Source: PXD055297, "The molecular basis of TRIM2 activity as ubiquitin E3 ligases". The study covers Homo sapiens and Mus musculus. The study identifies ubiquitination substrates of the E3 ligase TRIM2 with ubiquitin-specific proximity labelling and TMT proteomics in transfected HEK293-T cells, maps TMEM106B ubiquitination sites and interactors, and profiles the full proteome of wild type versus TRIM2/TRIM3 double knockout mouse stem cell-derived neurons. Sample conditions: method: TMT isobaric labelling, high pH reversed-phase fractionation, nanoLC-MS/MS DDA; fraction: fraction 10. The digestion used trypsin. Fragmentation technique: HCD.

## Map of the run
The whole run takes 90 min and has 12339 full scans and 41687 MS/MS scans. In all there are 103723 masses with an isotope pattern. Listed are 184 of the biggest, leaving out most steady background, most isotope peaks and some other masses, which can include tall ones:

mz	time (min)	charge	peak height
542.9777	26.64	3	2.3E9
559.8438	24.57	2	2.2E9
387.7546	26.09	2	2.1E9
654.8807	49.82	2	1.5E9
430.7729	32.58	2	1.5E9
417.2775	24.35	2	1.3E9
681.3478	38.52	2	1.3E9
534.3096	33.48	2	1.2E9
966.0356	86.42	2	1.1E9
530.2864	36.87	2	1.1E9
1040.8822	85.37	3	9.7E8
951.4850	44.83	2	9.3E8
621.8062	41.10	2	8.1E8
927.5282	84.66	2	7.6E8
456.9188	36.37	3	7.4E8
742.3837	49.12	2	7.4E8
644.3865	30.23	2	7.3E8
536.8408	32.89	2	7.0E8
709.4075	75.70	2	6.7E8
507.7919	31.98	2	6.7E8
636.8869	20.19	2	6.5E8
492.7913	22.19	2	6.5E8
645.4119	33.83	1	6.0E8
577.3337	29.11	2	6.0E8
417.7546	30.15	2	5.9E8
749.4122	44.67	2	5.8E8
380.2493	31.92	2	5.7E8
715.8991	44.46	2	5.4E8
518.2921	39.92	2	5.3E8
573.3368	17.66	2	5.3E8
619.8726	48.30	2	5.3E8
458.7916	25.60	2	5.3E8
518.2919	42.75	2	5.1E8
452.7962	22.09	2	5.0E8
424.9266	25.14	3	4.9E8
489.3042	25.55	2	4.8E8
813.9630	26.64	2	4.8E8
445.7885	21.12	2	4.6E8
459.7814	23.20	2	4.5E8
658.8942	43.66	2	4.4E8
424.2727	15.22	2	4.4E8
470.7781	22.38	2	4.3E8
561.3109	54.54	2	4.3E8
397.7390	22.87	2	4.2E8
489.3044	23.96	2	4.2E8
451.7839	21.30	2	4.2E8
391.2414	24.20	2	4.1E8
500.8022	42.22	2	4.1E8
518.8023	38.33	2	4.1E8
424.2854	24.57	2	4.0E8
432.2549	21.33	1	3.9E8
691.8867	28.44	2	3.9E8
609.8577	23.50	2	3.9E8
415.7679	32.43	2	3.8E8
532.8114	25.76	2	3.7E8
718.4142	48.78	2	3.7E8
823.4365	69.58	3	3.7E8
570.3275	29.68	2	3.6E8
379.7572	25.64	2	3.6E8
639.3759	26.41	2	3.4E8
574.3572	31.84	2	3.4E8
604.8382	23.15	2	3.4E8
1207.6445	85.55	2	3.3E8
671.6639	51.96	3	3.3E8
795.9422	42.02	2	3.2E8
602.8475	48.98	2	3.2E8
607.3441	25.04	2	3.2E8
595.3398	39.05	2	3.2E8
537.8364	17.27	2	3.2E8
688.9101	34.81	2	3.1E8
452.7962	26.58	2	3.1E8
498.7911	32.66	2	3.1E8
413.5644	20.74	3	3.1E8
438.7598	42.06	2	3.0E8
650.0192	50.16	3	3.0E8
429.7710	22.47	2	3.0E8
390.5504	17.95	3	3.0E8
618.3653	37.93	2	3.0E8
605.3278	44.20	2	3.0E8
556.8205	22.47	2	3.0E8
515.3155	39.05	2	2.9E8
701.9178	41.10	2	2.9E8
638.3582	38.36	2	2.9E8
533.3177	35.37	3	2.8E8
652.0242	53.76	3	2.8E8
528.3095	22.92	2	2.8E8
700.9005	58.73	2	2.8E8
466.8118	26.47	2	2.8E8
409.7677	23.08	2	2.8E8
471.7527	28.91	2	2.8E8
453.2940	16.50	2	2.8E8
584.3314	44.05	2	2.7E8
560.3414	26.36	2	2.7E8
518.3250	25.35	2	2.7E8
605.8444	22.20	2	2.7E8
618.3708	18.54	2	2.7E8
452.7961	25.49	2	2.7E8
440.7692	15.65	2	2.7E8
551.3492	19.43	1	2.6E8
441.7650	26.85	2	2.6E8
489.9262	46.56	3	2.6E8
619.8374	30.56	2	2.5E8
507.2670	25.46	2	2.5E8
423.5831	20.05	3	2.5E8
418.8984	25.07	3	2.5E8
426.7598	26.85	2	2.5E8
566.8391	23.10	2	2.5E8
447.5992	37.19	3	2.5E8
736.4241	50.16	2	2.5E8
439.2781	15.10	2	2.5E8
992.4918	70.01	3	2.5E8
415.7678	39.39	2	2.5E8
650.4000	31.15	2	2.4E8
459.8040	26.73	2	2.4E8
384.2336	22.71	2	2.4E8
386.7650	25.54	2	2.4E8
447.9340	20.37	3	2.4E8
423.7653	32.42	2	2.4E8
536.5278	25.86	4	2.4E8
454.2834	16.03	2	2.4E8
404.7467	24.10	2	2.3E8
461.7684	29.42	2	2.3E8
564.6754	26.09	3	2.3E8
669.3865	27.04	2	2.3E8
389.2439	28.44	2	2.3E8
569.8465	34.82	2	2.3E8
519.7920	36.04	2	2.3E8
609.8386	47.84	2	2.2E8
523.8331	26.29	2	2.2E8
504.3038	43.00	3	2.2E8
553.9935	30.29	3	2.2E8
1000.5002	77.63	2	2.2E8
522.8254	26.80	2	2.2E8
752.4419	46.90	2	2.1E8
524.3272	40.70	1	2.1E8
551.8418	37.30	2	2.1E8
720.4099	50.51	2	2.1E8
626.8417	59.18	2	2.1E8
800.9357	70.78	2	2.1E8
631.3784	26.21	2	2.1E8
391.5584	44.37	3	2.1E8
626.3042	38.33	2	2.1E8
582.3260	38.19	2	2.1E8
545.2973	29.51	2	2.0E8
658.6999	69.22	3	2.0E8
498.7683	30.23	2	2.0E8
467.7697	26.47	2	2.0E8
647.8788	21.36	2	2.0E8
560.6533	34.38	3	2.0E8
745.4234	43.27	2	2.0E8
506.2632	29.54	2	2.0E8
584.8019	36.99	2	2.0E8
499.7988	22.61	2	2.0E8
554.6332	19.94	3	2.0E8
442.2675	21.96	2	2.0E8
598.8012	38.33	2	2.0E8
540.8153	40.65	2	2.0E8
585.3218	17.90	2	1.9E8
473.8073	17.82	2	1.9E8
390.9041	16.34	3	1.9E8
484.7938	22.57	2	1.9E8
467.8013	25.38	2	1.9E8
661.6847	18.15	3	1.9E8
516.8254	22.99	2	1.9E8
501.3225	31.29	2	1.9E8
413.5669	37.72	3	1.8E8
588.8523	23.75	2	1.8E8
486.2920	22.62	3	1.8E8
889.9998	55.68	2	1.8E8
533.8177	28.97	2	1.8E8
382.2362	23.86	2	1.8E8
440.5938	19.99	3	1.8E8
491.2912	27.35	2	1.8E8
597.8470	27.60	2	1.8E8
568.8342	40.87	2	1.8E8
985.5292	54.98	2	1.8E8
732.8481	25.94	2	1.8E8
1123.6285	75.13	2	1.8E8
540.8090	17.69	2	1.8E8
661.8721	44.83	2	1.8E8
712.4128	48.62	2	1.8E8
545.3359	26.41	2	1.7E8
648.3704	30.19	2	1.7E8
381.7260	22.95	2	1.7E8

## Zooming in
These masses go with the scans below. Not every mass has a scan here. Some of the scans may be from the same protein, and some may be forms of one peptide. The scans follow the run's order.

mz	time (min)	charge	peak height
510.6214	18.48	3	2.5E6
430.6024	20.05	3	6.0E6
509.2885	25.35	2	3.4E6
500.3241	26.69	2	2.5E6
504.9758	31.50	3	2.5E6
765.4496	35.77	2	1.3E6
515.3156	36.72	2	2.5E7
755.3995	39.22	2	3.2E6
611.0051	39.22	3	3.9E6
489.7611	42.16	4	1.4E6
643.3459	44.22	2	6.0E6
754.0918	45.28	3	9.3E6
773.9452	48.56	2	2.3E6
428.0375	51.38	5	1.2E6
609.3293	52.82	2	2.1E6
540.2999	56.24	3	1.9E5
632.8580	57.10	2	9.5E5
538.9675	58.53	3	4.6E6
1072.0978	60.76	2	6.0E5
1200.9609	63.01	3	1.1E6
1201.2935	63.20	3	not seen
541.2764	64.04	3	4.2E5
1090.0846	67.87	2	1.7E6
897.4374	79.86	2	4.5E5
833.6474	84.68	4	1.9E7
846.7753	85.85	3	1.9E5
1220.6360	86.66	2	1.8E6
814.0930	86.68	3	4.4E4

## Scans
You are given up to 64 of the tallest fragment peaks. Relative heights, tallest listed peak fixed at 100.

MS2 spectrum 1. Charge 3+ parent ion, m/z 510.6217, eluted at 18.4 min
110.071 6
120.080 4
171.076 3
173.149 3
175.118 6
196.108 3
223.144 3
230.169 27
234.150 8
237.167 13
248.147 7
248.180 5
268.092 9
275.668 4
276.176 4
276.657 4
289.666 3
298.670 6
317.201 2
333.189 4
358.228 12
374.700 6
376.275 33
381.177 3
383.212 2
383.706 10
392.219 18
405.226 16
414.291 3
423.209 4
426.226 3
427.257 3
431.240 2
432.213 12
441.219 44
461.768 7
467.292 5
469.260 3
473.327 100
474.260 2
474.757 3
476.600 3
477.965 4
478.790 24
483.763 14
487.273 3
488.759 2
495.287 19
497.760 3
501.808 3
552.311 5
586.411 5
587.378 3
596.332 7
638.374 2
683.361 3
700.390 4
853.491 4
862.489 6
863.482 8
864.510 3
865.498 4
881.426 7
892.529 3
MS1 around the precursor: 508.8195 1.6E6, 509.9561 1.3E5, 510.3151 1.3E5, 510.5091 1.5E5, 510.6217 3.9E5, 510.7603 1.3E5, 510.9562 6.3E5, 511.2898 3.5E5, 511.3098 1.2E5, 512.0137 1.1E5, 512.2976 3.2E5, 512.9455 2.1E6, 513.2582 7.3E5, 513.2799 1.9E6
Candidate: not identified

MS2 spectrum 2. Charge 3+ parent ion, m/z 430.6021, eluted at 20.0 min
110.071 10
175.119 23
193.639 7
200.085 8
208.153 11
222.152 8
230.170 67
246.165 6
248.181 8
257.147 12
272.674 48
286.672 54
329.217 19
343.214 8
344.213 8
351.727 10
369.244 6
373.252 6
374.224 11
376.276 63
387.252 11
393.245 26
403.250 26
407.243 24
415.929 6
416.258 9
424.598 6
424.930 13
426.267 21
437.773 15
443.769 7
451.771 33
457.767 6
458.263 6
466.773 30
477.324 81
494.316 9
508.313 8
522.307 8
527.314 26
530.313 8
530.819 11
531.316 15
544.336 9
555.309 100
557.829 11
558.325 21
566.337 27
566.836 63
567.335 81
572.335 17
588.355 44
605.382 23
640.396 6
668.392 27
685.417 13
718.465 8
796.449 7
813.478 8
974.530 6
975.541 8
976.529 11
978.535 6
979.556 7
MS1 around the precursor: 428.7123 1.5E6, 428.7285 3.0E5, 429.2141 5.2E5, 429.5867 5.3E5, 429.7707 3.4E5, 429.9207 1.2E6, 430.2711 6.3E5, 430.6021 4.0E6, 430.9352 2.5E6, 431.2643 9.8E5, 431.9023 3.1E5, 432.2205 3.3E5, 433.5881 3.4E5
Candidate: [TMT6plex]-RGELQTK[TMT6plex]
Chance of being right: 0.99
Competing matches: n/a
Source protein: Zinc finger CCCH domain-containing protein 11A (Zc3h11a, Q6NZF1)
Assigned peaks: 555.309 b3-NH3 | 477.324 y2 | 230.170 intact tag | 376.276 y1 | 286.672 b3^2 | 588.355 y3-NH3 | 668.392 b4-NH3 | 407.243 b5^2 | 605.382 y3 | 426.267 b2-NH3 | 572.335 b3 | 424.930 precursor-NH3^3 | 685.417 b4 | 544.336 a3 | 813.478 b5 | 222.152 b2^2 | 718.465 y4 | 343.214 b4^2 | 796.449 b5-NH3 | 193.639 b1^2 | 457.767 b6^2 | 424.598 precursor-H2O^3

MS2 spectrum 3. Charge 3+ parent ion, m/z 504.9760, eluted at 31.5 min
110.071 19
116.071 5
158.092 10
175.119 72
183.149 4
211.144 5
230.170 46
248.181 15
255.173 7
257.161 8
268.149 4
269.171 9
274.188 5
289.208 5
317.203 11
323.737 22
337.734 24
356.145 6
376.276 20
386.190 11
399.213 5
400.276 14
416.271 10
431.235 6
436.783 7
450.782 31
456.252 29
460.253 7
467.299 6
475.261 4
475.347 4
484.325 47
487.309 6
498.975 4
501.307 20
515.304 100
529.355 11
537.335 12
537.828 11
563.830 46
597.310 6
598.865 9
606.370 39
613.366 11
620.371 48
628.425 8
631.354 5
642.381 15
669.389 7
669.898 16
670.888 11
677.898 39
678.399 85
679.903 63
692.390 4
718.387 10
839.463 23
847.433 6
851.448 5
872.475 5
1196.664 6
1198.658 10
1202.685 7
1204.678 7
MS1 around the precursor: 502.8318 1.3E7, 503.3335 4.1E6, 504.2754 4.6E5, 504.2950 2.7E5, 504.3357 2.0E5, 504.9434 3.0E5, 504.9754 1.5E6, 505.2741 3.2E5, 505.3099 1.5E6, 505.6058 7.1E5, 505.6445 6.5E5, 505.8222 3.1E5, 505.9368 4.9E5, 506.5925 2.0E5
Candidate: [TMT6plex]-SK[TMT6plex]PEEPLVR
Chance of being right: 0.99
Competing matches: n/a
Source protein: Zinc finger CCCH domain-containing protein 11A (Zc3h11a, Q6NZF1)
Assigned peaks: 515.304 b5^2 | 175.119 y1 | 620.371 b7^2 | 484.325 y4 | 230.170 intact tag | 563.830 b6^2 | 450.782 b4^2 | 337.734 b2^2 | 839.463 y7 | 613.366 y5 | 317.203 b1 | 158.092 y1-NH3 | 598.865 y8^2 | 257.161 y2-NH3 | 467.299 y4-NH3 | 356.145 int(PEE) | 289.208 a1 | 274.188 y2 | 211.144 int(PL) | 498.975 precursor-H2O^3 | 183.149 int(PL-CO)

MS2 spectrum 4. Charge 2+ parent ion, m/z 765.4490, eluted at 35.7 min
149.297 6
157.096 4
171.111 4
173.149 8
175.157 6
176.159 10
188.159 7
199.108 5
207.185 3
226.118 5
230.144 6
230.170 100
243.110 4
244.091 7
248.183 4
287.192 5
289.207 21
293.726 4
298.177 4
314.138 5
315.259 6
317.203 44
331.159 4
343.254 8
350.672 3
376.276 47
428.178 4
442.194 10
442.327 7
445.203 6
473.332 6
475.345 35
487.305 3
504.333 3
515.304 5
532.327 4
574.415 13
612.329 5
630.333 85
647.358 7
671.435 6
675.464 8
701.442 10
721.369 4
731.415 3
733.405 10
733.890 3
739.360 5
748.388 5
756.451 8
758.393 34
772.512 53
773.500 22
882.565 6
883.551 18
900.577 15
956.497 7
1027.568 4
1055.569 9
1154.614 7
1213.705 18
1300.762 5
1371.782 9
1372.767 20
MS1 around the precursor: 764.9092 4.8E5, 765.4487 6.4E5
Candidate: [TMT6plex]-SPTDQPTVVK[TMT6plex]
Chance of being right: 0.99
Competing matches: n/a
Source protein: Histone deacetylase 5 (Hdac5, Q9Z2V6)
Assigned peaks: 230.170 intact tag | 630.333 b4 | 772.512 y5 | 376.276 y1 | 317.203 b1 | 475.345 y2 | 758.393 b5 | 289.207 a1 | 1213.705 y9 | 883.551 y6-NH3 | 900.577 y6 | 574.415 y3 | 442.194 int(PTDQ) | 1055.569 b8 | 756.451 precursor-H2O^2 | 675.464 y4 | 244.091 int(DQ) | 956.497 b7 | 1154.614 b9 | 882.565 y6-H2O | 515.304 b3 | 314.138 int(PTD) | 226.118 int(QP) | 199.108 int(PT) | 612.329 b4-H2O | 1027.568 a8 | 298.177 int(PTV) | 487.305 a3

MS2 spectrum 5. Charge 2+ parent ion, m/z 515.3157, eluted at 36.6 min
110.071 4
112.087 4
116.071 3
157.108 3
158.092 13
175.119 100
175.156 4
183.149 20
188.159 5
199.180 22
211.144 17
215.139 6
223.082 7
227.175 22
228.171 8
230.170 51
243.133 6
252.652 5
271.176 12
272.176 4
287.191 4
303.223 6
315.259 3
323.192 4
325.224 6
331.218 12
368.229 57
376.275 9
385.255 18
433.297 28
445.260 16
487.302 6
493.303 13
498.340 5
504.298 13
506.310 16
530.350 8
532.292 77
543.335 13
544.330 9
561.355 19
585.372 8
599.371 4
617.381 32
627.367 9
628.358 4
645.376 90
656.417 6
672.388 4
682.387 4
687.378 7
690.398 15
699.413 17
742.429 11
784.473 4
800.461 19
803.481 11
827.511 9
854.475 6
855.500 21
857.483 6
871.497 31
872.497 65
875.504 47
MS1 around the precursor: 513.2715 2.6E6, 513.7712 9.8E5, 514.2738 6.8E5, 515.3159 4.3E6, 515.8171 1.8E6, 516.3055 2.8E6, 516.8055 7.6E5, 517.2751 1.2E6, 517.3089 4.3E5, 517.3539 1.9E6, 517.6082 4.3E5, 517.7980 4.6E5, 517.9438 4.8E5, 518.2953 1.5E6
Candidate: [TMT6plex]-TNSLPLR
Chance of being right: 0.98
Competing matches: n/a
Source protein: Plexin-B2 (Plxnb2, B2RXS4) (or a close relative)
Assigned peaks: 175.119 y1 | 645.376 b4 | 532.292 b3 | 368.229 y3-NH3 | 230.170 intact tag | 617.381 a4 | 183.149 int(LP-CO) | 385.255 y3 | 211.144 int(LP) | 699.413 y6 | 506.310 precursor-H2O^2 | 445.260 b2 | 158.092 y1-NH3 | 504.298 a3 | 331.218 b1 | 271.176 y2-NH3 | 742.429 b5 | 627.367 b4-H2O | 585.372 y5 | 303.223 a1 | 498.340 y4 | 112.087 Imm-R-NH3 | 682.387 y6-NH3 | 157.108 y1-H2O

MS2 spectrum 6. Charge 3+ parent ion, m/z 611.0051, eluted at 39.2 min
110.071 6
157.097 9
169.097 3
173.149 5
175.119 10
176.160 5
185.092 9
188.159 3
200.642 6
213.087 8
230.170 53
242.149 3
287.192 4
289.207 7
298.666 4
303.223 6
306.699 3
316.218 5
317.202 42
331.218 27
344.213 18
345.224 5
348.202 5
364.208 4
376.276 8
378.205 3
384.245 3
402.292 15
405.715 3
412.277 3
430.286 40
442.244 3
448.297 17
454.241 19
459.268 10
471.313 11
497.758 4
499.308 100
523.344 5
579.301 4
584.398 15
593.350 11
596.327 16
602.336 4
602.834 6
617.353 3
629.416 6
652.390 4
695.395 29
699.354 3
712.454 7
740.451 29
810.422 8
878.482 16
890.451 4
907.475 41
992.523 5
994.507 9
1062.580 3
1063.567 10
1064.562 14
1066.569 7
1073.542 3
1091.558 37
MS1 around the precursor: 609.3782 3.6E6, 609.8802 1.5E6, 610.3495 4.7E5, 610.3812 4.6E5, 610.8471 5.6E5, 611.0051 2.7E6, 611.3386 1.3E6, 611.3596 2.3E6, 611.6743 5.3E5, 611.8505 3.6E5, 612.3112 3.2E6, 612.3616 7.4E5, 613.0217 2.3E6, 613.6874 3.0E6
Candidate: [TMT6plex]-TPALQPSPDVHNGLR
Chance of being right: 0.99
Competing matches: n/a
Source protein: Zinc finger CCCH domain-containing protein 11A (Zc3h11a, Q6NZF1)
Assigned peaks: 499.308 b3 | 230.170 intact tag | 907.475 y8 | 1091.558 y10 | 695.395 y6 | 740.451 b5 | 331.218 b1 | 454.241 y8^2 | 596.327 y5 | 471.313 a3 | 175.119 y1 | 459.268 y4 | 157.097 int(PS-CO) | 185.092 int(PS) | 994.507 y9 | 810.422 y7 | 213.087 int(PD) | 712.454 a5 | 303.223 a1 | 110.071 Imm-H | 345.224 y3 | 348.202 y6^2 | 298.666 y5^2 | 497.758 y9^2 | 890.451 y8-NH3 | 579.301 y5-NH3 | 405.715 y7^2 | 1073.542 y10-H2O | 442.244 y4-NH3 | 242.149 int(LQ) | 169.097 int(PA)

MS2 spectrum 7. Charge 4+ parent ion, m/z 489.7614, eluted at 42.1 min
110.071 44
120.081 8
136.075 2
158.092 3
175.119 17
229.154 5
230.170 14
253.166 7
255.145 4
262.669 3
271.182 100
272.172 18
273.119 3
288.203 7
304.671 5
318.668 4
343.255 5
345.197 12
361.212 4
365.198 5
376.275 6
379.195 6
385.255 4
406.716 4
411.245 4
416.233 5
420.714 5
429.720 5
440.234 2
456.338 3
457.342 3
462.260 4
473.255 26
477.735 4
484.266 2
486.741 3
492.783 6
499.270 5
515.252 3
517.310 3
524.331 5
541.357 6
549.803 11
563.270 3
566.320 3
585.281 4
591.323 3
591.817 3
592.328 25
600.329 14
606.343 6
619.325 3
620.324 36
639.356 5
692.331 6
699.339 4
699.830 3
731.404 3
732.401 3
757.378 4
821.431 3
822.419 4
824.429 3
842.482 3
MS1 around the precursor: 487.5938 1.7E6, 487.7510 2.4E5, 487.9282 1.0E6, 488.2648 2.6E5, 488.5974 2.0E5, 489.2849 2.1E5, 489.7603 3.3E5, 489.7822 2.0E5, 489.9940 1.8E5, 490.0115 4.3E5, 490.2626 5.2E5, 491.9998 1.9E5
Candidate: [TMT6plex]-DAGFHTNGTGLDLRPR
Chance of being right: 0.99
Competing matches: n/a
Source protein: RNA-binding protein 12B-A (Rbm12b1, Q80YR9) (or a close relative)
Assigned peaks: 271.182 y4^2 | 110.071 Imm-H | 620.324 b4 | 473.255 b3 | 592.328 a4 | 272.172 y2 | 175.119 y1 | 230.170 intact tag | 600.329 y11^2 | 345.197 b1 | 549.803 y10^2 | 120.081 Imm-F | 541.357 y4 | 379.195 b5^2 | 492.783 y9^2 | 416.233 b2 | 420.714 b6-H2O^2 | 639.356 y5-NH3 | 429.720 b6^2 | 524.331 y4-NH3 | 411.245 y3-NH3 | 255.145 y2-NH3 | 699.339 b12-H2O^2 | 585.281 b10-H2O^2 | 757.378 b5 | 477.735 b7-H2O^2 | 699.830 b12-NH3^2 | 591.323 y11-H2O^2 | 273.119 int(TNG) | 262.669 y4-NH3^2 | 591.817 y11-NH3^2 | 158.092 y1-NH3 | 486.741 b7^2 | 515.252 b8^2 | 484.266 y9-NH3^2

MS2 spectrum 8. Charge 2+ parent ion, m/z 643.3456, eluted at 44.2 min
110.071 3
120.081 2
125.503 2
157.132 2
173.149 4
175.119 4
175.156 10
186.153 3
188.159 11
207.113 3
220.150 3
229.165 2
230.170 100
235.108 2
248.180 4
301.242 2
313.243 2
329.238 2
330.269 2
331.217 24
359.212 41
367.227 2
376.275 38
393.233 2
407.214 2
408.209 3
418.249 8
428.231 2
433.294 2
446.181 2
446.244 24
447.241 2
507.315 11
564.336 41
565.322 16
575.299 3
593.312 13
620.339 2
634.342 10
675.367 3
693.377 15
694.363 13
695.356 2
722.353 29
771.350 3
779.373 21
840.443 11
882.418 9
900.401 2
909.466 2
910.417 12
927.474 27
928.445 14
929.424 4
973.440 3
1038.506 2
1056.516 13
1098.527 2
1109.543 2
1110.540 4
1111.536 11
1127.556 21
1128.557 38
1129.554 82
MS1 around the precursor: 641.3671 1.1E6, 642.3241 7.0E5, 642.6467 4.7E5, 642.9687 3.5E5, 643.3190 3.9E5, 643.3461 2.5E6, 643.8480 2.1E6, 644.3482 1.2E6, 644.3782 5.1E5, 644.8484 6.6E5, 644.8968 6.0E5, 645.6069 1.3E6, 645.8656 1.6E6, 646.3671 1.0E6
Candidate: [TMT6plex]-ESFEGMK[TMT6plex]
Chance of being right: 0.99
Competing matches: n/a
Source protein: Transmembrane protein 87A (Tmem87a, Q8BXN9)
Assigned peaks: 230.170 intact tag | 564.336 y3 | 359.212 b1 | 376.275 y1 | 722.353 b4 | 927.474 y6 | 331.217 a1 | 446.244 b2 | 779.373 b5 | 565.322 a3 | 693.377 y4 | 593.312 b3 | 694.363 a4 | 910.417 b6 | 840.443 y5 | 507.315 y2 | 634.342 precursor-H2O^2 | 882.418 a6 | 418.249 a2 | 575.299 b3-H2O | 207.113 int(SF-CO) | 675.367 y4-H2O | 428.231 b2-H2O | 120.081 Imm-F | 909.466 y6-H2O | 235.108 int(SF)

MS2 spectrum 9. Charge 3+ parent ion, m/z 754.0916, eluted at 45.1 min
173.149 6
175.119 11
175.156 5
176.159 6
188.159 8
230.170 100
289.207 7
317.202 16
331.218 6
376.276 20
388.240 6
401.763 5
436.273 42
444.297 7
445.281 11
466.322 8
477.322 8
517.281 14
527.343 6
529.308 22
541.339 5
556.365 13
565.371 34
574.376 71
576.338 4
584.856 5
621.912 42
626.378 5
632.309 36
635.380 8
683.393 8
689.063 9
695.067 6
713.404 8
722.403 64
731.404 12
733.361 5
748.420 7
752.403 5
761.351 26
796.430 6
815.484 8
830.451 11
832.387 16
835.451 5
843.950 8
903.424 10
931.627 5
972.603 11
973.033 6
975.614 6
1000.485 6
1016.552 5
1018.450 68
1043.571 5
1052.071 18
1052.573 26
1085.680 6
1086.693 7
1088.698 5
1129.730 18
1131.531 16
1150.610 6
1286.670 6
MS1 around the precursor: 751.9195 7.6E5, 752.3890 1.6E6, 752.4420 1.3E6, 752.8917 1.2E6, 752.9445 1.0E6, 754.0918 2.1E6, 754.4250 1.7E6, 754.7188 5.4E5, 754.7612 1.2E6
Candidate: [TMT6plex]-SAEDEAADLPTK[TMT6plex]PTK[TMT6plex]
Chance of being right: 0.99
Competing matches: n/a
Source protein: PEST proteolytic signal-containing nuclear protein (Pcnp, Q6P8I4)
Assigned peaks: 230.170 intact tag | 574.376 y3 | 1018.450 b8 | 621.912 y7^2 | 632.309 b4 | 565.371 y6^2 | 761.351 b5 | 376.276 y1 | 1129.730 y6 | 1131.531 b9 | 317.202 b1 | 832.387 b6 | 517.281 b3 | 556.365 y3-H2O | 903.424 b7 | 466.322 y4^2 | 843.950 b12^2 | 477.322 y2 | 748.420 precursor-NH3^3 | 289.207 a1 | 388.240 b2 | 733.361 a5 | 931.627 y4

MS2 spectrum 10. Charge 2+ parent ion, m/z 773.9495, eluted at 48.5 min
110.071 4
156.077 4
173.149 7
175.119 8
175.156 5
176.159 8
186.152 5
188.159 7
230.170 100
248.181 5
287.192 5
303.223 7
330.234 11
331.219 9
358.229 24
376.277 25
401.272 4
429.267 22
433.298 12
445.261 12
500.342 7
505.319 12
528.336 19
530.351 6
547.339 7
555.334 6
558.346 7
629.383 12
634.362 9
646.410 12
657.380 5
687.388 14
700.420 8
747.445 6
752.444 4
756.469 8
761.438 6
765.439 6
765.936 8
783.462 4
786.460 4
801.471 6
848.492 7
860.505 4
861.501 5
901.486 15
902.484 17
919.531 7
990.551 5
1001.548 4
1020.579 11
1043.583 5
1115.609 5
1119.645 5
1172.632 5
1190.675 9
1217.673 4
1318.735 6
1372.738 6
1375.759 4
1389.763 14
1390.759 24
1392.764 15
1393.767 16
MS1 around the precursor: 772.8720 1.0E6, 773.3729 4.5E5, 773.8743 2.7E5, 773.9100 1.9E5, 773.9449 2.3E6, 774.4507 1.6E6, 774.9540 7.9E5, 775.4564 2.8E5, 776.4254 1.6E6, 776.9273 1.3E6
Candidate: [TMT6plex]-TGGIEVDVNGK[TMT6plex]
Chance of being right: 0.90
Competing matches: n/a
Source protein: Plexin-B2 (Plxnb2, B2RXS4)
Assigned peaks: 230.170 intact tag | 376.277 y1 | 901.486 b7 | 687.388 b5 | 629.383 y4-NH3 | 646.410 y4 | 445.261 b3 | 433.298 y2 | 331.219 b1 | 765.936 precursor-NH3^2 M+1 | 558.346 b4 | 547.339 y3 | 303.223 a1 | 765.439 precursor-NH3^2 | 761.438 y5 | 530.351 a4 | 860.505 y6 | 786.460 b6

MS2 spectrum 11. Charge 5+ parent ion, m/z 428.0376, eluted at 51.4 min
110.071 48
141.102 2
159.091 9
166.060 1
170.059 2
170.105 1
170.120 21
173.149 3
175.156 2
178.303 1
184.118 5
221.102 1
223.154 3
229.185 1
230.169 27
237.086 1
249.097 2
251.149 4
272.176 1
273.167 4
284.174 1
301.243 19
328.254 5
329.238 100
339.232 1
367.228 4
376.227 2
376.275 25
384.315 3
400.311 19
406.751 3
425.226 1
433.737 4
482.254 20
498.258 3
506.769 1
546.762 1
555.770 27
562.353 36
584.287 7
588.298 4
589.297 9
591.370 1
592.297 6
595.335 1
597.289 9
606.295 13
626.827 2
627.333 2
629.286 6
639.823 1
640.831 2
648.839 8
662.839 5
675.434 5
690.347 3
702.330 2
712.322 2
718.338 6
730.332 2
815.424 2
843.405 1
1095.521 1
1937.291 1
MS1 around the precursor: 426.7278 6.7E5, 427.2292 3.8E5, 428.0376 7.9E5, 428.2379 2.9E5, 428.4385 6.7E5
Candidate: [TMT6plex]-HDIRDEDTIHIWK[TMT6plex]
Chance of being right: 0.99
Competing matches: n/a
Source protein: Plexin-B2 (Plxnb2, B2RXS4)
Assigned peaks: 110.071 Imm-H | 562.353 y2 | 555.770 b7^2 | 230.169 intact tag | 376.275 y1 | 482.254 b2 | 606.295 b8^2 | 159.091 Imm-W | 597.289 b8-H2O^2 | 675.434 y3 | 184.118 b1^2 | 662.839 b9^2 | 367.228 b1 | 433.737 b5^2 | 273.167 y2-NH3^2 | 251.149 b4^3 | 498.258 b6^2 | 406.751 y4^2 | 627.333 y8-NH3^2 | 376.227 b4^2 | 425.226 b5-NH3^2 | 339.232 a1 | 546.762 b7-H2O^2 | 595.335 b3

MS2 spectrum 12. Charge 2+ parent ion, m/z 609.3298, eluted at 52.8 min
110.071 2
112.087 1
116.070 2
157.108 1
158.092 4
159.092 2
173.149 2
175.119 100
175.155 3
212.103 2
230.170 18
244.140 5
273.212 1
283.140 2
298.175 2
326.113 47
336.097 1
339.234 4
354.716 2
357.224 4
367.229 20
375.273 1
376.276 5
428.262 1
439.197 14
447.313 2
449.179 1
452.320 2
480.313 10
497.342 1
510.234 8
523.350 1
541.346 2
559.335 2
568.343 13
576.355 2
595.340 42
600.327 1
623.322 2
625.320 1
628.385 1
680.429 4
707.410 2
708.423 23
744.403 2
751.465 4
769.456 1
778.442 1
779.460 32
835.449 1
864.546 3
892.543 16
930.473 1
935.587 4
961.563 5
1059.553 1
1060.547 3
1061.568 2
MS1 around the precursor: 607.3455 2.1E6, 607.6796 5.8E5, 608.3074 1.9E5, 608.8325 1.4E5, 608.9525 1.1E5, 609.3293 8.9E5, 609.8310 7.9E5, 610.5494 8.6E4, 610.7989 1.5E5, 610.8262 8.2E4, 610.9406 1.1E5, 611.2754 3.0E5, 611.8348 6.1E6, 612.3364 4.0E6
Candidate: [TMT6plex]-HLDLALC[Trioxidation]R
Chance of being right: 0.90
Competing matches: n/a
Source protein: Lamina-associated polypeptide 2, isoforms alpha/zeta (Tmpo, Q61033)
Assigned peaks: 175.119 y1 | 326.113 y2 | 595.340 b3 | 779.460 b5 | 708.423 b4 | 367.229 b1 | 230.170 intact tag | 892.543 b6 | 439.197 y3 | 480.313 b2 | 510.234 y4 | 751.465 a5 | 339.234 a1 | 680.429 a4 | 158.092 y1-NH3 | 864.546 a6 | 623.322 y5 | 110.071 Imm-H | 354.716 b4^2 | 452.320 a2 | 112.087 Imm-R-NH3 | 600.327 precursor-H2O^2 | 157.108 y1-H2O

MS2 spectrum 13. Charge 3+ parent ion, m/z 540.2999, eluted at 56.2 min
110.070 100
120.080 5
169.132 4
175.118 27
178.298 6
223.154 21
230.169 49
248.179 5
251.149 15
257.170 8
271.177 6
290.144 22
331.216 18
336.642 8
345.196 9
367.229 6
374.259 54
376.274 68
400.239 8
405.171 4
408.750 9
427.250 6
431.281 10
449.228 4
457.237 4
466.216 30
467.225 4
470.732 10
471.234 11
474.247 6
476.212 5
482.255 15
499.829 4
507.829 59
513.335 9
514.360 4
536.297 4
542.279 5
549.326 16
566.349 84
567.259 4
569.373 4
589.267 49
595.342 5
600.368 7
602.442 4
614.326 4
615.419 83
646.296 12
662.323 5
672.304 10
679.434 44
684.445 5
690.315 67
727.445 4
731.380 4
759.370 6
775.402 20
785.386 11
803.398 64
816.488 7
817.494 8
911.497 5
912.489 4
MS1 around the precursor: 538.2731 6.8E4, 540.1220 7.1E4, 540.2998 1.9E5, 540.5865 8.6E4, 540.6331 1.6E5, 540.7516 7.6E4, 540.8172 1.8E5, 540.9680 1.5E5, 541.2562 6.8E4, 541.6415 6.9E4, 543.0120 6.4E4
Candidate: [TMT6plex]-DEDTIHIW[Trp->Kynurenin]K[TMT6plex]
Chance of being right: 0.90
Competing matches: n/a
Source protein: Plexin-B2 (Plxnb2, B2RXS4)
Assigned peaks: 110.070 Imm-H | 566.349 y2 | 376.274 y1 | 690.315 b4 | 803.398 b5 | 589.267 b3 | 230.169 intact tag | 679.434 y3 | 223.154 int(IH-CO) | 775.402 a5 | 549.326 y2-NH3 | 251.149 int(IH) | 785.386 b5-H2O | 471.234 b6^2 M+1 | 672.304 b4-H2O | 470.732 b6^2 | 408.750 y4^2 | 345.196 b1 | 400.239 y4-NH3^2 | 817.494 y4 M+1 | 816.488 y4 | 662.323 a4 | 467.225 int(DTIH)

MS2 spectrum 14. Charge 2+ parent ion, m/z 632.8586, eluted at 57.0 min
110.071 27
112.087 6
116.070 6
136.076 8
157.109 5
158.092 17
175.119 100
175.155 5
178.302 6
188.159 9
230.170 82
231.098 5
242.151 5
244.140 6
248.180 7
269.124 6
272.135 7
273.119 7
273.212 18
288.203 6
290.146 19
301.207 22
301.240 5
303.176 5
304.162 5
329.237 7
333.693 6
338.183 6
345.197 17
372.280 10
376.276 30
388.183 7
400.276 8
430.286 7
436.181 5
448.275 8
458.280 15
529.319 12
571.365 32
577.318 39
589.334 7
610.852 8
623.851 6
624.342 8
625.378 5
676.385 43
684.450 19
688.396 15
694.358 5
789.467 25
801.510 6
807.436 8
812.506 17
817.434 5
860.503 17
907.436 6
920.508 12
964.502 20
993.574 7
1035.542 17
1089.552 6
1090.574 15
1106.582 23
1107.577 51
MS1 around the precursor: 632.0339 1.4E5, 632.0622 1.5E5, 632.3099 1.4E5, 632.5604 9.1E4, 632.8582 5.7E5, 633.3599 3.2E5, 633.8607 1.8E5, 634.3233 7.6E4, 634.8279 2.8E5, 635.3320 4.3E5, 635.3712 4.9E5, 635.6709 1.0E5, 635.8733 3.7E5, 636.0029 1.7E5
Candidate: [TMT6plex]-AFEVIATER
Chance of being right: 0.99
Competing matches: n/a
Source protein: Protein CBFA2T2 (Cbfa2t2, O70374)
Assigned peaks: 175.119 y1 | 230.170 intact tag | 676.385 b4 | 577.318 b3 | 789.467 b5 | 301.207 b1 | 964.502 y8 | 273.212 a1 | 860.503 b6 | 158.092 y1-NH3 | 688.396 y6 | 624.342 precursor-NH3^2 | 448.275 b2 | 388.183 y3-NH3 | 589.334 y5 | 623.851 precursor-H2O^2 | 112.087 Imm-R-NH3 | 817.434 y7 | 157.109 y1-H2O | 304.162 y2

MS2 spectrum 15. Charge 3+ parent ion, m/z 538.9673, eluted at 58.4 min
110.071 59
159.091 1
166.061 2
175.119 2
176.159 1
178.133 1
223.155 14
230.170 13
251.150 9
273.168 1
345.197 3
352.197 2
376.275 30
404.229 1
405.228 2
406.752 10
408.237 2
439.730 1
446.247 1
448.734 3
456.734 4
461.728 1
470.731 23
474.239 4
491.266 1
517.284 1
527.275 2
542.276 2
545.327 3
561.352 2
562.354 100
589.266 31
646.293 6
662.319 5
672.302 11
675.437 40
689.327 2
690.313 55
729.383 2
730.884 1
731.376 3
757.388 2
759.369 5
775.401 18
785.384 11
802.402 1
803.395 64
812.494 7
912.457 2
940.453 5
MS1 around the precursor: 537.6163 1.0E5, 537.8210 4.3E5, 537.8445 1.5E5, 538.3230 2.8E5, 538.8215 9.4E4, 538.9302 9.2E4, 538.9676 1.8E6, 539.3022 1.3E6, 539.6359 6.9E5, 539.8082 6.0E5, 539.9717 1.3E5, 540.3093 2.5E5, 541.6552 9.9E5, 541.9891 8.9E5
Against scan 13, this peptide measures about 4.00 Da lighter. Shared peaks include scan 13's b1, b3, b4, b5, b6^2 and y1. Shifted by that mass, divided by the ion's charge: that scan's y2 to 562.354, y3 to 675.437, y4 to 812.494, y4^2 to 406.752.
Candidate: [TMT6plex]-DEDTIHIWK[TMT6plex]
Chance of being right: 0.99
Competing matches: n/a
Source protein: Plexin-B2 (Plxnb2, B2RXS4)
Assigned peaks: 562.354 y2 | 803.395 b5 | 110.071 Imm-H | 690.313 b4 | 675.437 y3 | 589.266 b3 | 376.275 y1 | 470.731 b6^2 | 775.401 a5 | 223.155 int(IH-CO) | 230.170 intact tag | 785.384 b5-H2O | 672.302 b4-H2O | 406.752 y4^2 | 251.150 int(IH) | 812.494 y4 | 662.319 a4 | 940.453 b6 | 474.239 b2 | 345.197 b1 | 545.327 y2-NH3 | 527.275 b7^2 | 352.197 int(TIH) | 912.457 a6 | 273.168 y2-NH3^2 | 461.728 b6-H2O^2 | 159.091 Imm-W | 446.247 a2

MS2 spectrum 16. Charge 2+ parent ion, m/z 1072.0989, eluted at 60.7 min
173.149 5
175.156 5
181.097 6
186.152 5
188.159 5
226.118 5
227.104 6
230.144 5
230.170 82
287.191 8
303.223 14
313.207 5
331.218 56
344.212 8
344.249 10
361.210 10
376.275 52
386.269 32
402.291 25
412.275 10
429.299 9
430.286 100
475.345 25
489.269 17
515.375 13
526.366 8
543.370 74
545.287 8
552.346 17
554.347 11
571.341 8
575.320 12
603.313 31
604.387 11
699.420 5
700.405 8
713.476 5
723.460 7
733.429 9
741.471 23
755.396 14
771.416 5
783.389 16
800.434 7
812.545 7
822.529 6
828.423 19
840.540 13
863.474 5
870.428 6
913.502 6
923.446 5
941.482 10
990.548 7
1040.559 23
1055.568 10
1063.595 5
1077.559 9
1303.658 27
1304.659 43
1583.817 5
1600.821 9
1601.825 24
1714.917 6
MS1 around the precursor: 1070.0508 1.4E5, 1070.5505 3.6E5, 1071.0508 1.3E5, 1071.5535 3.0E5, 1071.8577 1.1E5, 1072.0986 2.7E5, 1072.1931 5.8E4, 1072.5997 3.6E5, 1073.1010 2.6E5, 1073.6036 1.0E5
Candidate: [TMT6plex]-TVLPTVPESQEEEVK[TMT6plex]
Chance of being right: 0.99
Competing matches: n/a
Source protein: Zinc finger CCCH domain-containing protein 11A (Zc3h11a, Q6NZF1)
Assigned peaks: 430.286 b2 | 230.170 intact tag | 543.370 b3 | 331.218 b1 | 376.275 y1 | 1304.659 y9 M+1 | 1303.658 y9 | 475.345 y2 | 402.291 a2 | 741.471 b5 | 303.223 a1 | 840.540 b6 | 515.375 a3 | 604.387 y3 | 412.275 b2-H2O | 1077.559 y7 | 1600.821 y12 | 733.429 y4 | 812.545 a6 | 723.460 b5-H2O | 822.529 b6-H2O | 227.104 int(PE) | 713.476 a5

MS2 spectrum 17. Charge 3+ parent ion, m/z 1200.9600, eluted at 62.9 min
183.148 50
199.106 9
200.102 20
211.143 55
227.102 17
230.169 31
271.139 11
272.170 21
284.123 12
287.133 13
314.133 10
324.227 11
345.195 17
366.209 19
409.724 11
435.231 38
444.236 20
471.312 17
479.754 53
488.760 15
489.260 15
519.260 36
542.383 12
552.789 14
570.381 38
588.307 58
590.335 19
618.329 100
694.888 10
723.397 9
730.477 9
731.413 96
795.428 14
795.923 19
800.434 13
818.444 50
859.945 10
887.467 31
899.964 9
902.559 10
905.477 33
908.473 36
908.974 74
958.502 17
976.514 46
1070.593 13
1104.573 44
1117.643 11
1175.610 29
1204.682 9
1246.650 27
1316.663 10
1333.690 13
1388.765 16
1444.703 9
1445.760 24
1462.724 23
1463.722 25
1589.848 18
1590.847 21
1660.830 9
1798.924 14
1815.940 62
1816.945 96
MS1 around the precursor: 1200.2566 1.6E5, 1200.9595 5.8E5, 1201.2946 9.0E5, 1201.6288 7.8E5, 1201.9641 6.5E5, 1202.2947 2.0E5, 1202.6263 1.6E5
Candidate: [TMT6plex]-DSSVLSSAQAASEPLLPEGSGPSSSQTATK[TMT6plex]PR
Chance of being right: 0.99
Competing matches: n/a
Source protein: Zinc finger CCCH domain-containing protein 11A (Zc3h11a, Q6NZF1)
Assigned peaks: 618.329 b4 | 1816.945 y16 M+1 | 731.413 b5 | 908.974 y16^2 M+1 | 1815.940 y16 | 211.143 int(PL) | 818.444 b6 | 183.148 int(PL-CO) | 976.514 b8 | 1104.573 b9 | 908.473 y16^2 | 519.260 b3 | 905.477 b7 | 887.467 b7-H2O | 230.169 intact tag | 1175.610 b10 | 1246.650 b11 | 1463.722 b13 M+1 | 1462.724 b13 | 272.170 y2 | 1590.847 y14 M+1 | 200.102 int(AQ) | 590.335 a4 | 795.923 y14^2 M+1 | 1589.848 y14 | 227.102 int(EP) | 345.195 b1 | 958.502 b8-H2O | 1388.765 y11 | 795.428 y14^2 | 1798.924 y16-NH3 | 800.434 b6-H2O | 287.133 int(SAQ) | 1333.690 b12 | 284.123 int(PEG) | 324.227 int(PLL) | 271.139 int(AQA) | 1117.643 y8 | 314.133 int(SEP) | 859.945 y15^2 | 902.559 y6 | 1316.663 b12-NH3 | 694.888 y11^2 | 199.106 int(EP-CO) | 899.964 y16-NH3^2 | 1444.703 b13-H2O | 723.397 y12^2 | 1204.682 y9 | 730.477 y4

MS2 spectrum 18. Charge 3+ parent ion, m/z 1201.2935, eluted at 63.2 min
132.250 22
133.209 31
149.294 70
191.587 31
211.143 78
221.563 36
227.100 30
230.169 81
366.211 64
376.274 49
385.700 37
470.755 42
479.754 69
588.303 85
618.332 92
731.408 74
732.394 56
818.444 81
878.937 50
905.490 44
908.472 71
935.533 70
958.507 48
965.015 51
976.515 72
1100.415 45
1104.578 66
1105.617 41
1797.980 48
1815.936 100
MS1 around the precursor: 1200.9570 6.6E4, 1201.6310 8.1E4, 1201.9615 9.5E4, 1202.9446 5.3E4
Candidate: [TMT6plex]-DSSVLSSAQAASEPLLPEGSGPSSSQTATK[TMT6plex]PR isolated at M+1
Chance of being right: 0.90
Competing matches: n/a
Source protein: Zinc finger CCCH domain-containing protein 11A (Zc3h11a, Q6NZF1)
Assigned peaks: 1815.936 y16 | 618.332 b4 | 818.444 b6 | 230.169 intact tag | 211.143 int(PL) | 731.408 b5 | 976.515 b8 | 908.472 y16^2 | 1104.578 b9 | 965.015 y17^2 | 958.507 b8-H2O | 227.100 int(EP)

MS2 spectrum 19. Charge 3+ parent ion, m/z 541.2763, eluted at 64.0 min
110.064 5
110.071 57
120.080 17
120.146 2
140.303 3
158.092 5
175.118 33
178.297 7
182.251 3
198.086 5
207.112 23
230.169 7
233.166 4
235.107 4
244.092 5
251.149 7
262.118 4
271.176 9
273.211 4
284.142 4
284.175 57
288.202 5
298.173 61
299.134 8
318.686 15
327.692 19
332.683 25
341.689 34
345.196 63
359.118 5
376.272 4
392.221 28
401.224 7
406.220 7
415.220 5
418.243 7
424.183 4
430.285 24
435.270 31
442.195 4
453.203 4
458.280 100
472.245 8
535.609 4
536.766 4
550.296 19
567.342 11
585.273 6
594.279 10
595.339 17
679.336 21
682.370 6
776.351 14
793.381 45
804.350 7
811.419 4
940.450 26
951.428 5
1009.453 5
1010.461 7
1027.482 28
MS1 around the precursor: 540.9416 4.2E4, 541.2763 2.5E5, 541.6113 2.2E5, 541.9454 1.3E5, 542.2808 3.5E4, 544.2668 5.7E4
Candidate: [TMT6plex]-DLHSFNEDFLR
Chance of being right: 0.99
Competing matches: n/a
Source protein: N-alpha-acetyltransferase 16, NatA auxiliary subunit (Naa16, Q9DBB4)
Assigned peaks: 458.280 b2 | 345.196 b1 | 298.173 b3^2 | 110.071 Imm-H | 793.381 y6 | 341.689 b4^2 | 175.118 y1 | 435.270 y3 | 1027.482 y8 | 940.450 y7 | 332.683 b4-H2O^2 | 430.285 a2 | 207.112 int(SF-CO) | 679.336 y5 | 550.296 y4 | 595.339 b3 | 120.080 Imm-F | 776.351 y6-NH3 | 567.342 a3 | 594.279 b8^2 | 271.176 y2-NH3 | 472.245 b6^2 | 251.149 int(LH) | 1010.461 y8-NH3 | 406.220 b5-H2O^2 | 230.169 intact tag | 418.243 y3-NH3 | 585.273 b8-H2O^2 | 682.370 b4 | 359.118 int(NED) | 244.092 int(NE) | 415.220 b5^2 | 158.092 y1-NH3 | 288.202 y2 | 262.118 int(FN) | 235.107 int(SF) | 536.766 b7^2

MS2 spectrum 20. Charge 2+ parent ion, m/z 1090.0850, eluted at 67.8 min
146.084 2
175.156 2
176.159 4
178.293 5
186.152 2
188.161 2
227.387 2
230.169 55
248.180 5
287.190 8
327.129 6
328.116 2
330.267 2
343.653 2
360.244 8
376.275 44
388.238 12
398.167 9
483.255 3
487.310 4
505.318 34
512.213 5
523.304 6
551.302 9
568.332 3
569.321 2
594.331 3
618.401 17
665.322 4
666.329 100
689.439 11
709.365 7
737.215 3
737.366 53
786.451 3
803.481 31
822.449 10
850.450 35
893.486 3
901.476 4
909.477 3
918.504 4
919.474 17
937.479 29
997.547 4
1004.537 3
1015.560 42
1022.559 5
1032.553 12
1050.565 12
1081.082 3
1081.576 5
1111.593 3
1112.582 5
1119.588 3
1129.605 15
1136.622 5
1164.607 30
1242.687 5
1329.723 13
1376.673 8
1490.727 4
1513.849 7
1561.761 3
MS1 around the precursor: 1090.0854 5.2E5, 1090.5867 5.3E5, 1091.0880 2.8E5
Candidate: [TMT6plex]-GTYDAISLNPDNAIEK[TMT6plex]
Chance of being right: 0.99
Competing matches: n/a
Source protein: EEF1A lysine methyltransferase 2 (Eef1akmt2, Q9D853)
Assigned peaks: 666.329 b4 | 230.169 intact tag | 737.366 b5 | 376.275 y1 | 1015.560 y7 | 850.450 b6 | 505.318 y2 | 803.481 y5 | 1164.607 b9 | 937.479 b7 | 618.401 y3 | 919.474 b7-H2O | 1129.605 y8 | 1329.723 y10 | 1032.553 b8-H2O | 1050.565 b8 | 388.238 b2 | 689.439 y4 | 822.449 a6 | 398.167 int(PDNA) | 551.302 b3 | 360.244 a2 | 287.190 b1 | 1513.849 y12 | 327.129 int(NPD) | 523.304 a3 | 1081.576 precursor-NH3^2 | 1112.582 y8-NH3 | 1242.687 y9 | 901.476 y6-NH3 | 997.547 y7-H2O | 918.504 y6 | 1490.727 b12 | 487.310 y2-H2O | 1081.082 precursor-H2O^2 | 786.451 y5-NH3 | 1111.593 y8-H2O | 1561.761 b13

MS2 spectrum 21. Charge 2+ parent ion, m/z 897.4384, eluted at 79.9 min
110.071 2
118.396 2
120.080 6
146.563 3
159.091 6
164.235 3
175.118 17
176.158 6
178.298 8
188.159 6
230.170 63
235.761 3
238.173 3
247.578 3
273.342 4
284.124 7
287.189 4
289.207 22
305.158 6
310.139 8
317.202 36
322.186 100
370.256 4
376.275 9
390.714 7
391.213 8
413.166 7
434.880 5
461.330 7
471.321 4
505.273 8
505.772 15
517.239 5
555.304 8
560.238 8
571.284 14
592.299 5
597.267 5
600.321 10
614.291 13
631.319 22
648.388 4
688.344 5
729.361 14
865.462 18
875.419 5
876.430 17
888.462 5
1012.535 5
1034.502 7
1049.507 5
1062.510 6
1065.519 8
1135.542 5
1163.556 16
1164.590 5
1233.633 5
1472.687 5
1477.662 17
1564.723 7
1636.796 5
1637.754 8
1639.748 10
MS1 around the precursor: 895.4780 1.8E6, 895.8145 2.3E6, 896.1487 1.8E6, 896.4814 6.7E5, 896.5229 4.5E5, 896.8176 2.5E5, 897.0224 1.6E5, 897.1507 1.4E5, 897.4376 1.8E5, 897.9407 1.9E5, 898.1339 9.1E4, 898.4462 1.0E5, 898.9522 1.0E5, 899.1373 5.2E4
Candidate: [TMT6plex]-SPGEEFWTPPDFR
Chance of being right: 0.99
Competing matches: n/a
Source protein: RNA-binding protein 12B-A (Rbm12b1, Q80YR9)
Assigned peaks: 322.186 y2 | 230.170 intact tag | 317.202 b1 | 631.319 y5 | 289.207 a1 | 876.430 b6 | 175.118 y1 | 1477.662 y12 | 1163.556 b8 | 729.361 b5 | 614.291 y5-NH3 | 600.321 b4 | 560.238 int(PGEEF) | 1065.519 y8 | 310.139 int(PPD) | 413.166 int(PGEE) | 284.124 int(PGE) | 305.158 y2-NH3 | 120.080 Imm-F | 159.091 Imm-W | 1062.510 b7 | 517.239 y4-NH3 | 1472.687 b11

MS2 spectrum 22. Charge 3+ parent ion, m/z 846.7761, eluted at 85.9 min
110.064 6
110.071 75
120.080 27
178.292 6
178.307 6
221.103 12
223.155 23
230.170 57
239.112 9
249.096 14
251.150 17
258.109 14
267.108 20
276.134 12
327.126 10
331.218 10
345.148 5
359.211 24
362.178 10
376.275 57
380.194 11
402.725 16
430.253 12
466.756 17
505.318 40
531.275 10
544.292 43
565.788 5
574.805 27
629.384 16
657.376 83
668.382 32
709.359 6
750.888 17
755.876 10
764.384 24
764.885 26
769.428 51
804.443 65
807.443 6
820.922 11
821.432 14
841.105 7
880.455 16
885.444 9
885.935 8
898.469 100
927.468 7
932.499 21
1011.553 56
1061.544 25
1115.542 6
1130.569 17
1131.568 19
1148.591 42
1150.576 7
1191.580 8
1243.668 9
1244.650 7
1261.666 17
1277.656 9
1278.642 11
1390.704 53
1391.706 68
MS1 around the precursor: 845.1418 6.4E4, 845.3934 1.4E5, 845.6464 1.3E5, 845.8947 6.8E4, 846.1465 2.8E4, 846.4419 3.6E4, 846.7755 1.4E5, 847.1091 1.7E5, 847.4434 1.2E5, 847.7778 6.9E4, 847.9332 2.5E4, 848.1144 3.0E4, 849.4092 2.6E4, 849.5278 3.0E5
Candidate: [TMT6plex]-EANLFQESLEHIETYEK[TMT6plex]
Chance of being right: 0.99
Competing matches: n/a
Source protein: N-alpha-acetyltransferase 16, NatA auxiliary subunit (Naa16, Q9DBB4)
Assigned peaks: 898.469 y5 | 657.376 b4 | 110.071 Imm-H | 1391.706 b10 M+1 | 804.443 b5 | 230.170 intact tag | 376.275 y1 | 1011.553 y6 | 1390.704 b10 | 769.428 y4 | 544.292 b3 | 505.318 y2 | 668.382 y3 | 574.805 y7^2 | 120.080 Imm-F | 764.885 b11^2 M+1 | 1061.544 b7 | 764.384 b11^2 | 359.211 b1 | 223.155 int(HI-CO) | 932.499 b6 | 267.108 int(EH) | 1131.568 b8-H2O M+1 | 1261.666 b9 | 1130.569 b8-H2O | 251.150 int(HI) | 880.455 y5-H2O | 629.384 a4 | 258.109 int(QE) | 249.096 int(EH-H2O) | 430.253 b2 | 276.134 int(FQ) | 820.922 b12^2 | 380.194 int(LEH) | 755.876 b11-NH3^2 | 331.218 a1 | 1277.656 y8 | 885.444 b13^2 | 239.112 int(EH-CO) | 841.105 precursor-NH3^3

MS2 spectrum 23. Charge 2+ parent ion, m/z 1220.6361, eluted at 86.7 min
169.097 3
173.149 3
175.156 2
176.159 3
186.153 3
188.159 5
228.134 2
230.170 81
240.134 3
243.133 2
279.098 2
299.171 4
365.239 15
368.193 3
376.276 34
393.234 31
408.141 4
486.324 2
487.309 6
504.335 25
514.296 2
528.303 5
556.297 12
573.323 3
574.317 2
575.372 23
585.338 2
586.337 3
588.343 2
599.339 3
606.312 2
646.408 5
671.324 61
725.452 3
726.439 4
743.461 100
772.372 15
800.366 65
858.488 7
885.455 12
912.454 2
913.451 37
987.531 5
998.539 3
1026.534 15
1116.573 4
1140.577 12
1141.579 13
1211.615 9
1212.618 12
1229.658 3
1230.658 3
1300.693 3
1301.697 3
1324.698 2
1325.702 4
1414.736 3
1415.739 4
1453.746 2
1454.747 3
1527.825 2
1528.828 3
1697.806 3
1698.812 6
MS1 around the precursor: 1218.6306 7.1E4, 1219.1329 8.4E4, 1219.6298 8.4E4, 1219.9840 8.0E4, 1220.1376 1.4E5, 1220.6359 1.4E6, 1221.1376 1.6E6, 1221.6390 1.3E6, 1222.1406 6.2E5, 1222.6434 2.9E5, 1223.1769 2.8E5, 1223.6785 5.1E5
Candidate: [TMT6plex]-YYDEIINALEEDPAAQK[TMT6plex]
Chance of being right: 0.99
Competing matches: n/a
Source protein: Plexin-B2 (Plxnb2, B2RXS4)
Assigned peaks: 743.461 y5 | 230.170 intact tag | 800.366 b4 | 671.324 b3 | 913.451 b5 | 376.276 y1 | 393.234 b1 | 504.335 y2 | 575.372 y3 | 365.239 a1 | 1026.534 b6 | 772.372 a4 | 1141.579 b7 M+1 | 885.455 a5 | 1212.618 b8 M+1 | 1140.577 b7 | 556.297 b2 | 1211.615 b8 | 858.488 y6 | 487.309 y2-NH3 | 528.303 a2 | 646.408 y4 | 987.531 y7 | 1116.573 y8 | 726.439 y5-NH3 | 1325.702 b9 M+1 | 299.171 int(INA) | 1415.739 y11 M+1 | 408.141 int(YDE) | 1414.736 y11 | 1528.828 y12 M+1 | 1230.658 y9 M+1 | 240.134 int(PAA) | 1229.658 y9 | 1301.697 y10 M+1 | 1454.747 b10 M+1 | 169.097 int(PA) | 1697.806 b12 | 1300.693 y10 | 368.193 int(PAAQ) | 998.539 a6 | 1324.698 b9 | 243.133 int(EI) | 228.134 int(IN) | 486.324 y2-H2O | 279.098 int(YD) | 1453.746 b10 | 1527.825 y12

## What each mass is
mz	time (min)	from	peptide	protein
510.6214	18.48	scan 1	unassigned	-
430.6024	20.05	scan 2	[TMT6plex]-RGELQTK[TMT6plex]	Zc3h11a
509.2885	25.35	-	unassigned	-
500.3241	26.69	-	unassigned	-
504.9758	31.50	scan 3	[TMT6plex]-SK[TMT6plex]PEEPLVR	Zc3h11a
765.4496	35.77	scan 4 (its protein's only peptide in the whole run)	[TMT6plex]-SPTDQPTVVK[TMT6plex]	Hdac5 (rests on one peptide)
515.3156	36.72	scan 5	[TMT6plex]-TNSLPLR	Plxnb2 (or a close relative)
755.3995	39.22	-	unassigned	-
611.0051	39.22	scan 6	[TMT6plex]-TPALQPSPDVHNGLR	Zc3h11a
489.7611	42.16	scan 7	[TMT6plex]-DAGFHTNGTGLDLRPR	Rbm12b1 (or a close relative)
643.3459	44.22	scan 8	[TMT6plex]-ESFEGMK[TMT6plex]	Tmem87a
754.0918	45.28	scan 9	[TMT6plex]-SAEDEAADLPTK[TMT6plex]PTK[TMT6plex]	Pcnp
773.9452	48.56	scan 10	[TMT6plex]-TGGIEVDVNGK[TMT6plex]	Plxnb2
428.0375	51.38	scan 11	[TMT6plex]-HDIRDEDTIHIWK[TMT6plex]	Plxnb2
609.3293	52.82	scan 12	[TMT6plex]-HLDLALC[Trioxidation]R	Tmpo
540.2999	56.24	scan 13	[TMT6plex]-DEDTIHIW[Trp->Kynurenin]K[TMT6plex]	Plxnb2
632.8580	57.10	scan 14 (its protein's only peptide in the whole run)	[TMT6plex]-AFEVIATER	Cbfa2t2 (rests on one peptide)
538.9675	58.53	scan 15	[TMT6plex]-DEDTIHIWK[TMT6plex]	Plxnb2
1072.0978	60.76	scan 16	[TMT6plex]-TVLPTVPESQEEEVK[TMT6plex]	Zc3h11a
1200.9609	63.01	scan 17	[TMT6plex]-DSSVLSSAQAASEPLLPEGSGPSSSQTATK[TMT6plex]PR	Zc3h11a
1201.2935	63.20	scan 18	[TMT6plex]-DSSVLSSAQAASEPLLPEGSGPSSSQTATK[TMT6plex]PR isolated at M+1	Zc3h11a
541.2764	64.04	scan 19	[TMT6plex]-DLHSFNEDFLR	Naa16
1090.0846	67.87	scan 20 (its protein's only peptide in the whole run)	[TMT6plex]-GTYDAISLNPDNAIEK[TMT6plex]	Eef1akmt2 (rests on one peptide)
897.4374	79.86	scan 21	[TMT6plex]-SPGEEFWTPPDFR	Rbm12b1
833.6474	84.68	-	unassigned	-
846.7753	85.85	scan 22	[TMT6plex]-EANLFQESLEHIETYEK[TMT6plex]	Naa16
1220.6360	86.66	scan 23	[TMT6plex]-YYDEIINALEEDPAAQK[TMT6plex]	Plxnb2
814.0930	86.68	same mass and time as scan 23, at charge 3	[TMT6plex]-YYDEIINALEEDPAAQK[TMT6plex]	Plxnb2

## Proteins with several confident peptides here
- Scans 2, 3, 6, 16, 17 and 18: 5 peptides of Zinc finger CCCH domain-containing protein 11A (Zc3h11a, Q6NZF1). These scans cover residues 100-114, 179-193, 268-276, 349-355 and 706-737 of its 792 residues.
- Scans 5, 10, 11, 13, 15 and 23: 5 peptides of Plexin-B2 (Plxnb2, B2RXS4). These scans cover residues 873-883, 1672-1691 and 1805-1821 of its 1842 residues. 1 of the peptides could also come from a close relative.
- Scans 7 and 21: 2 peptides of RNA-binding protein 12B-A (Rbm12b1, Q80YR9). These scans cover residues 129-144 and 703-715 of its 836 residues. 1 of the peptides could also come from a close relative.
- Scans 19 and 22: 2 peptides of N-alpha-acetyltransferase 16, NatA auxiliary subunit (Naa16, Q9DBB4). These scans cover residues 202-218 and 745-755 of its 864 residues.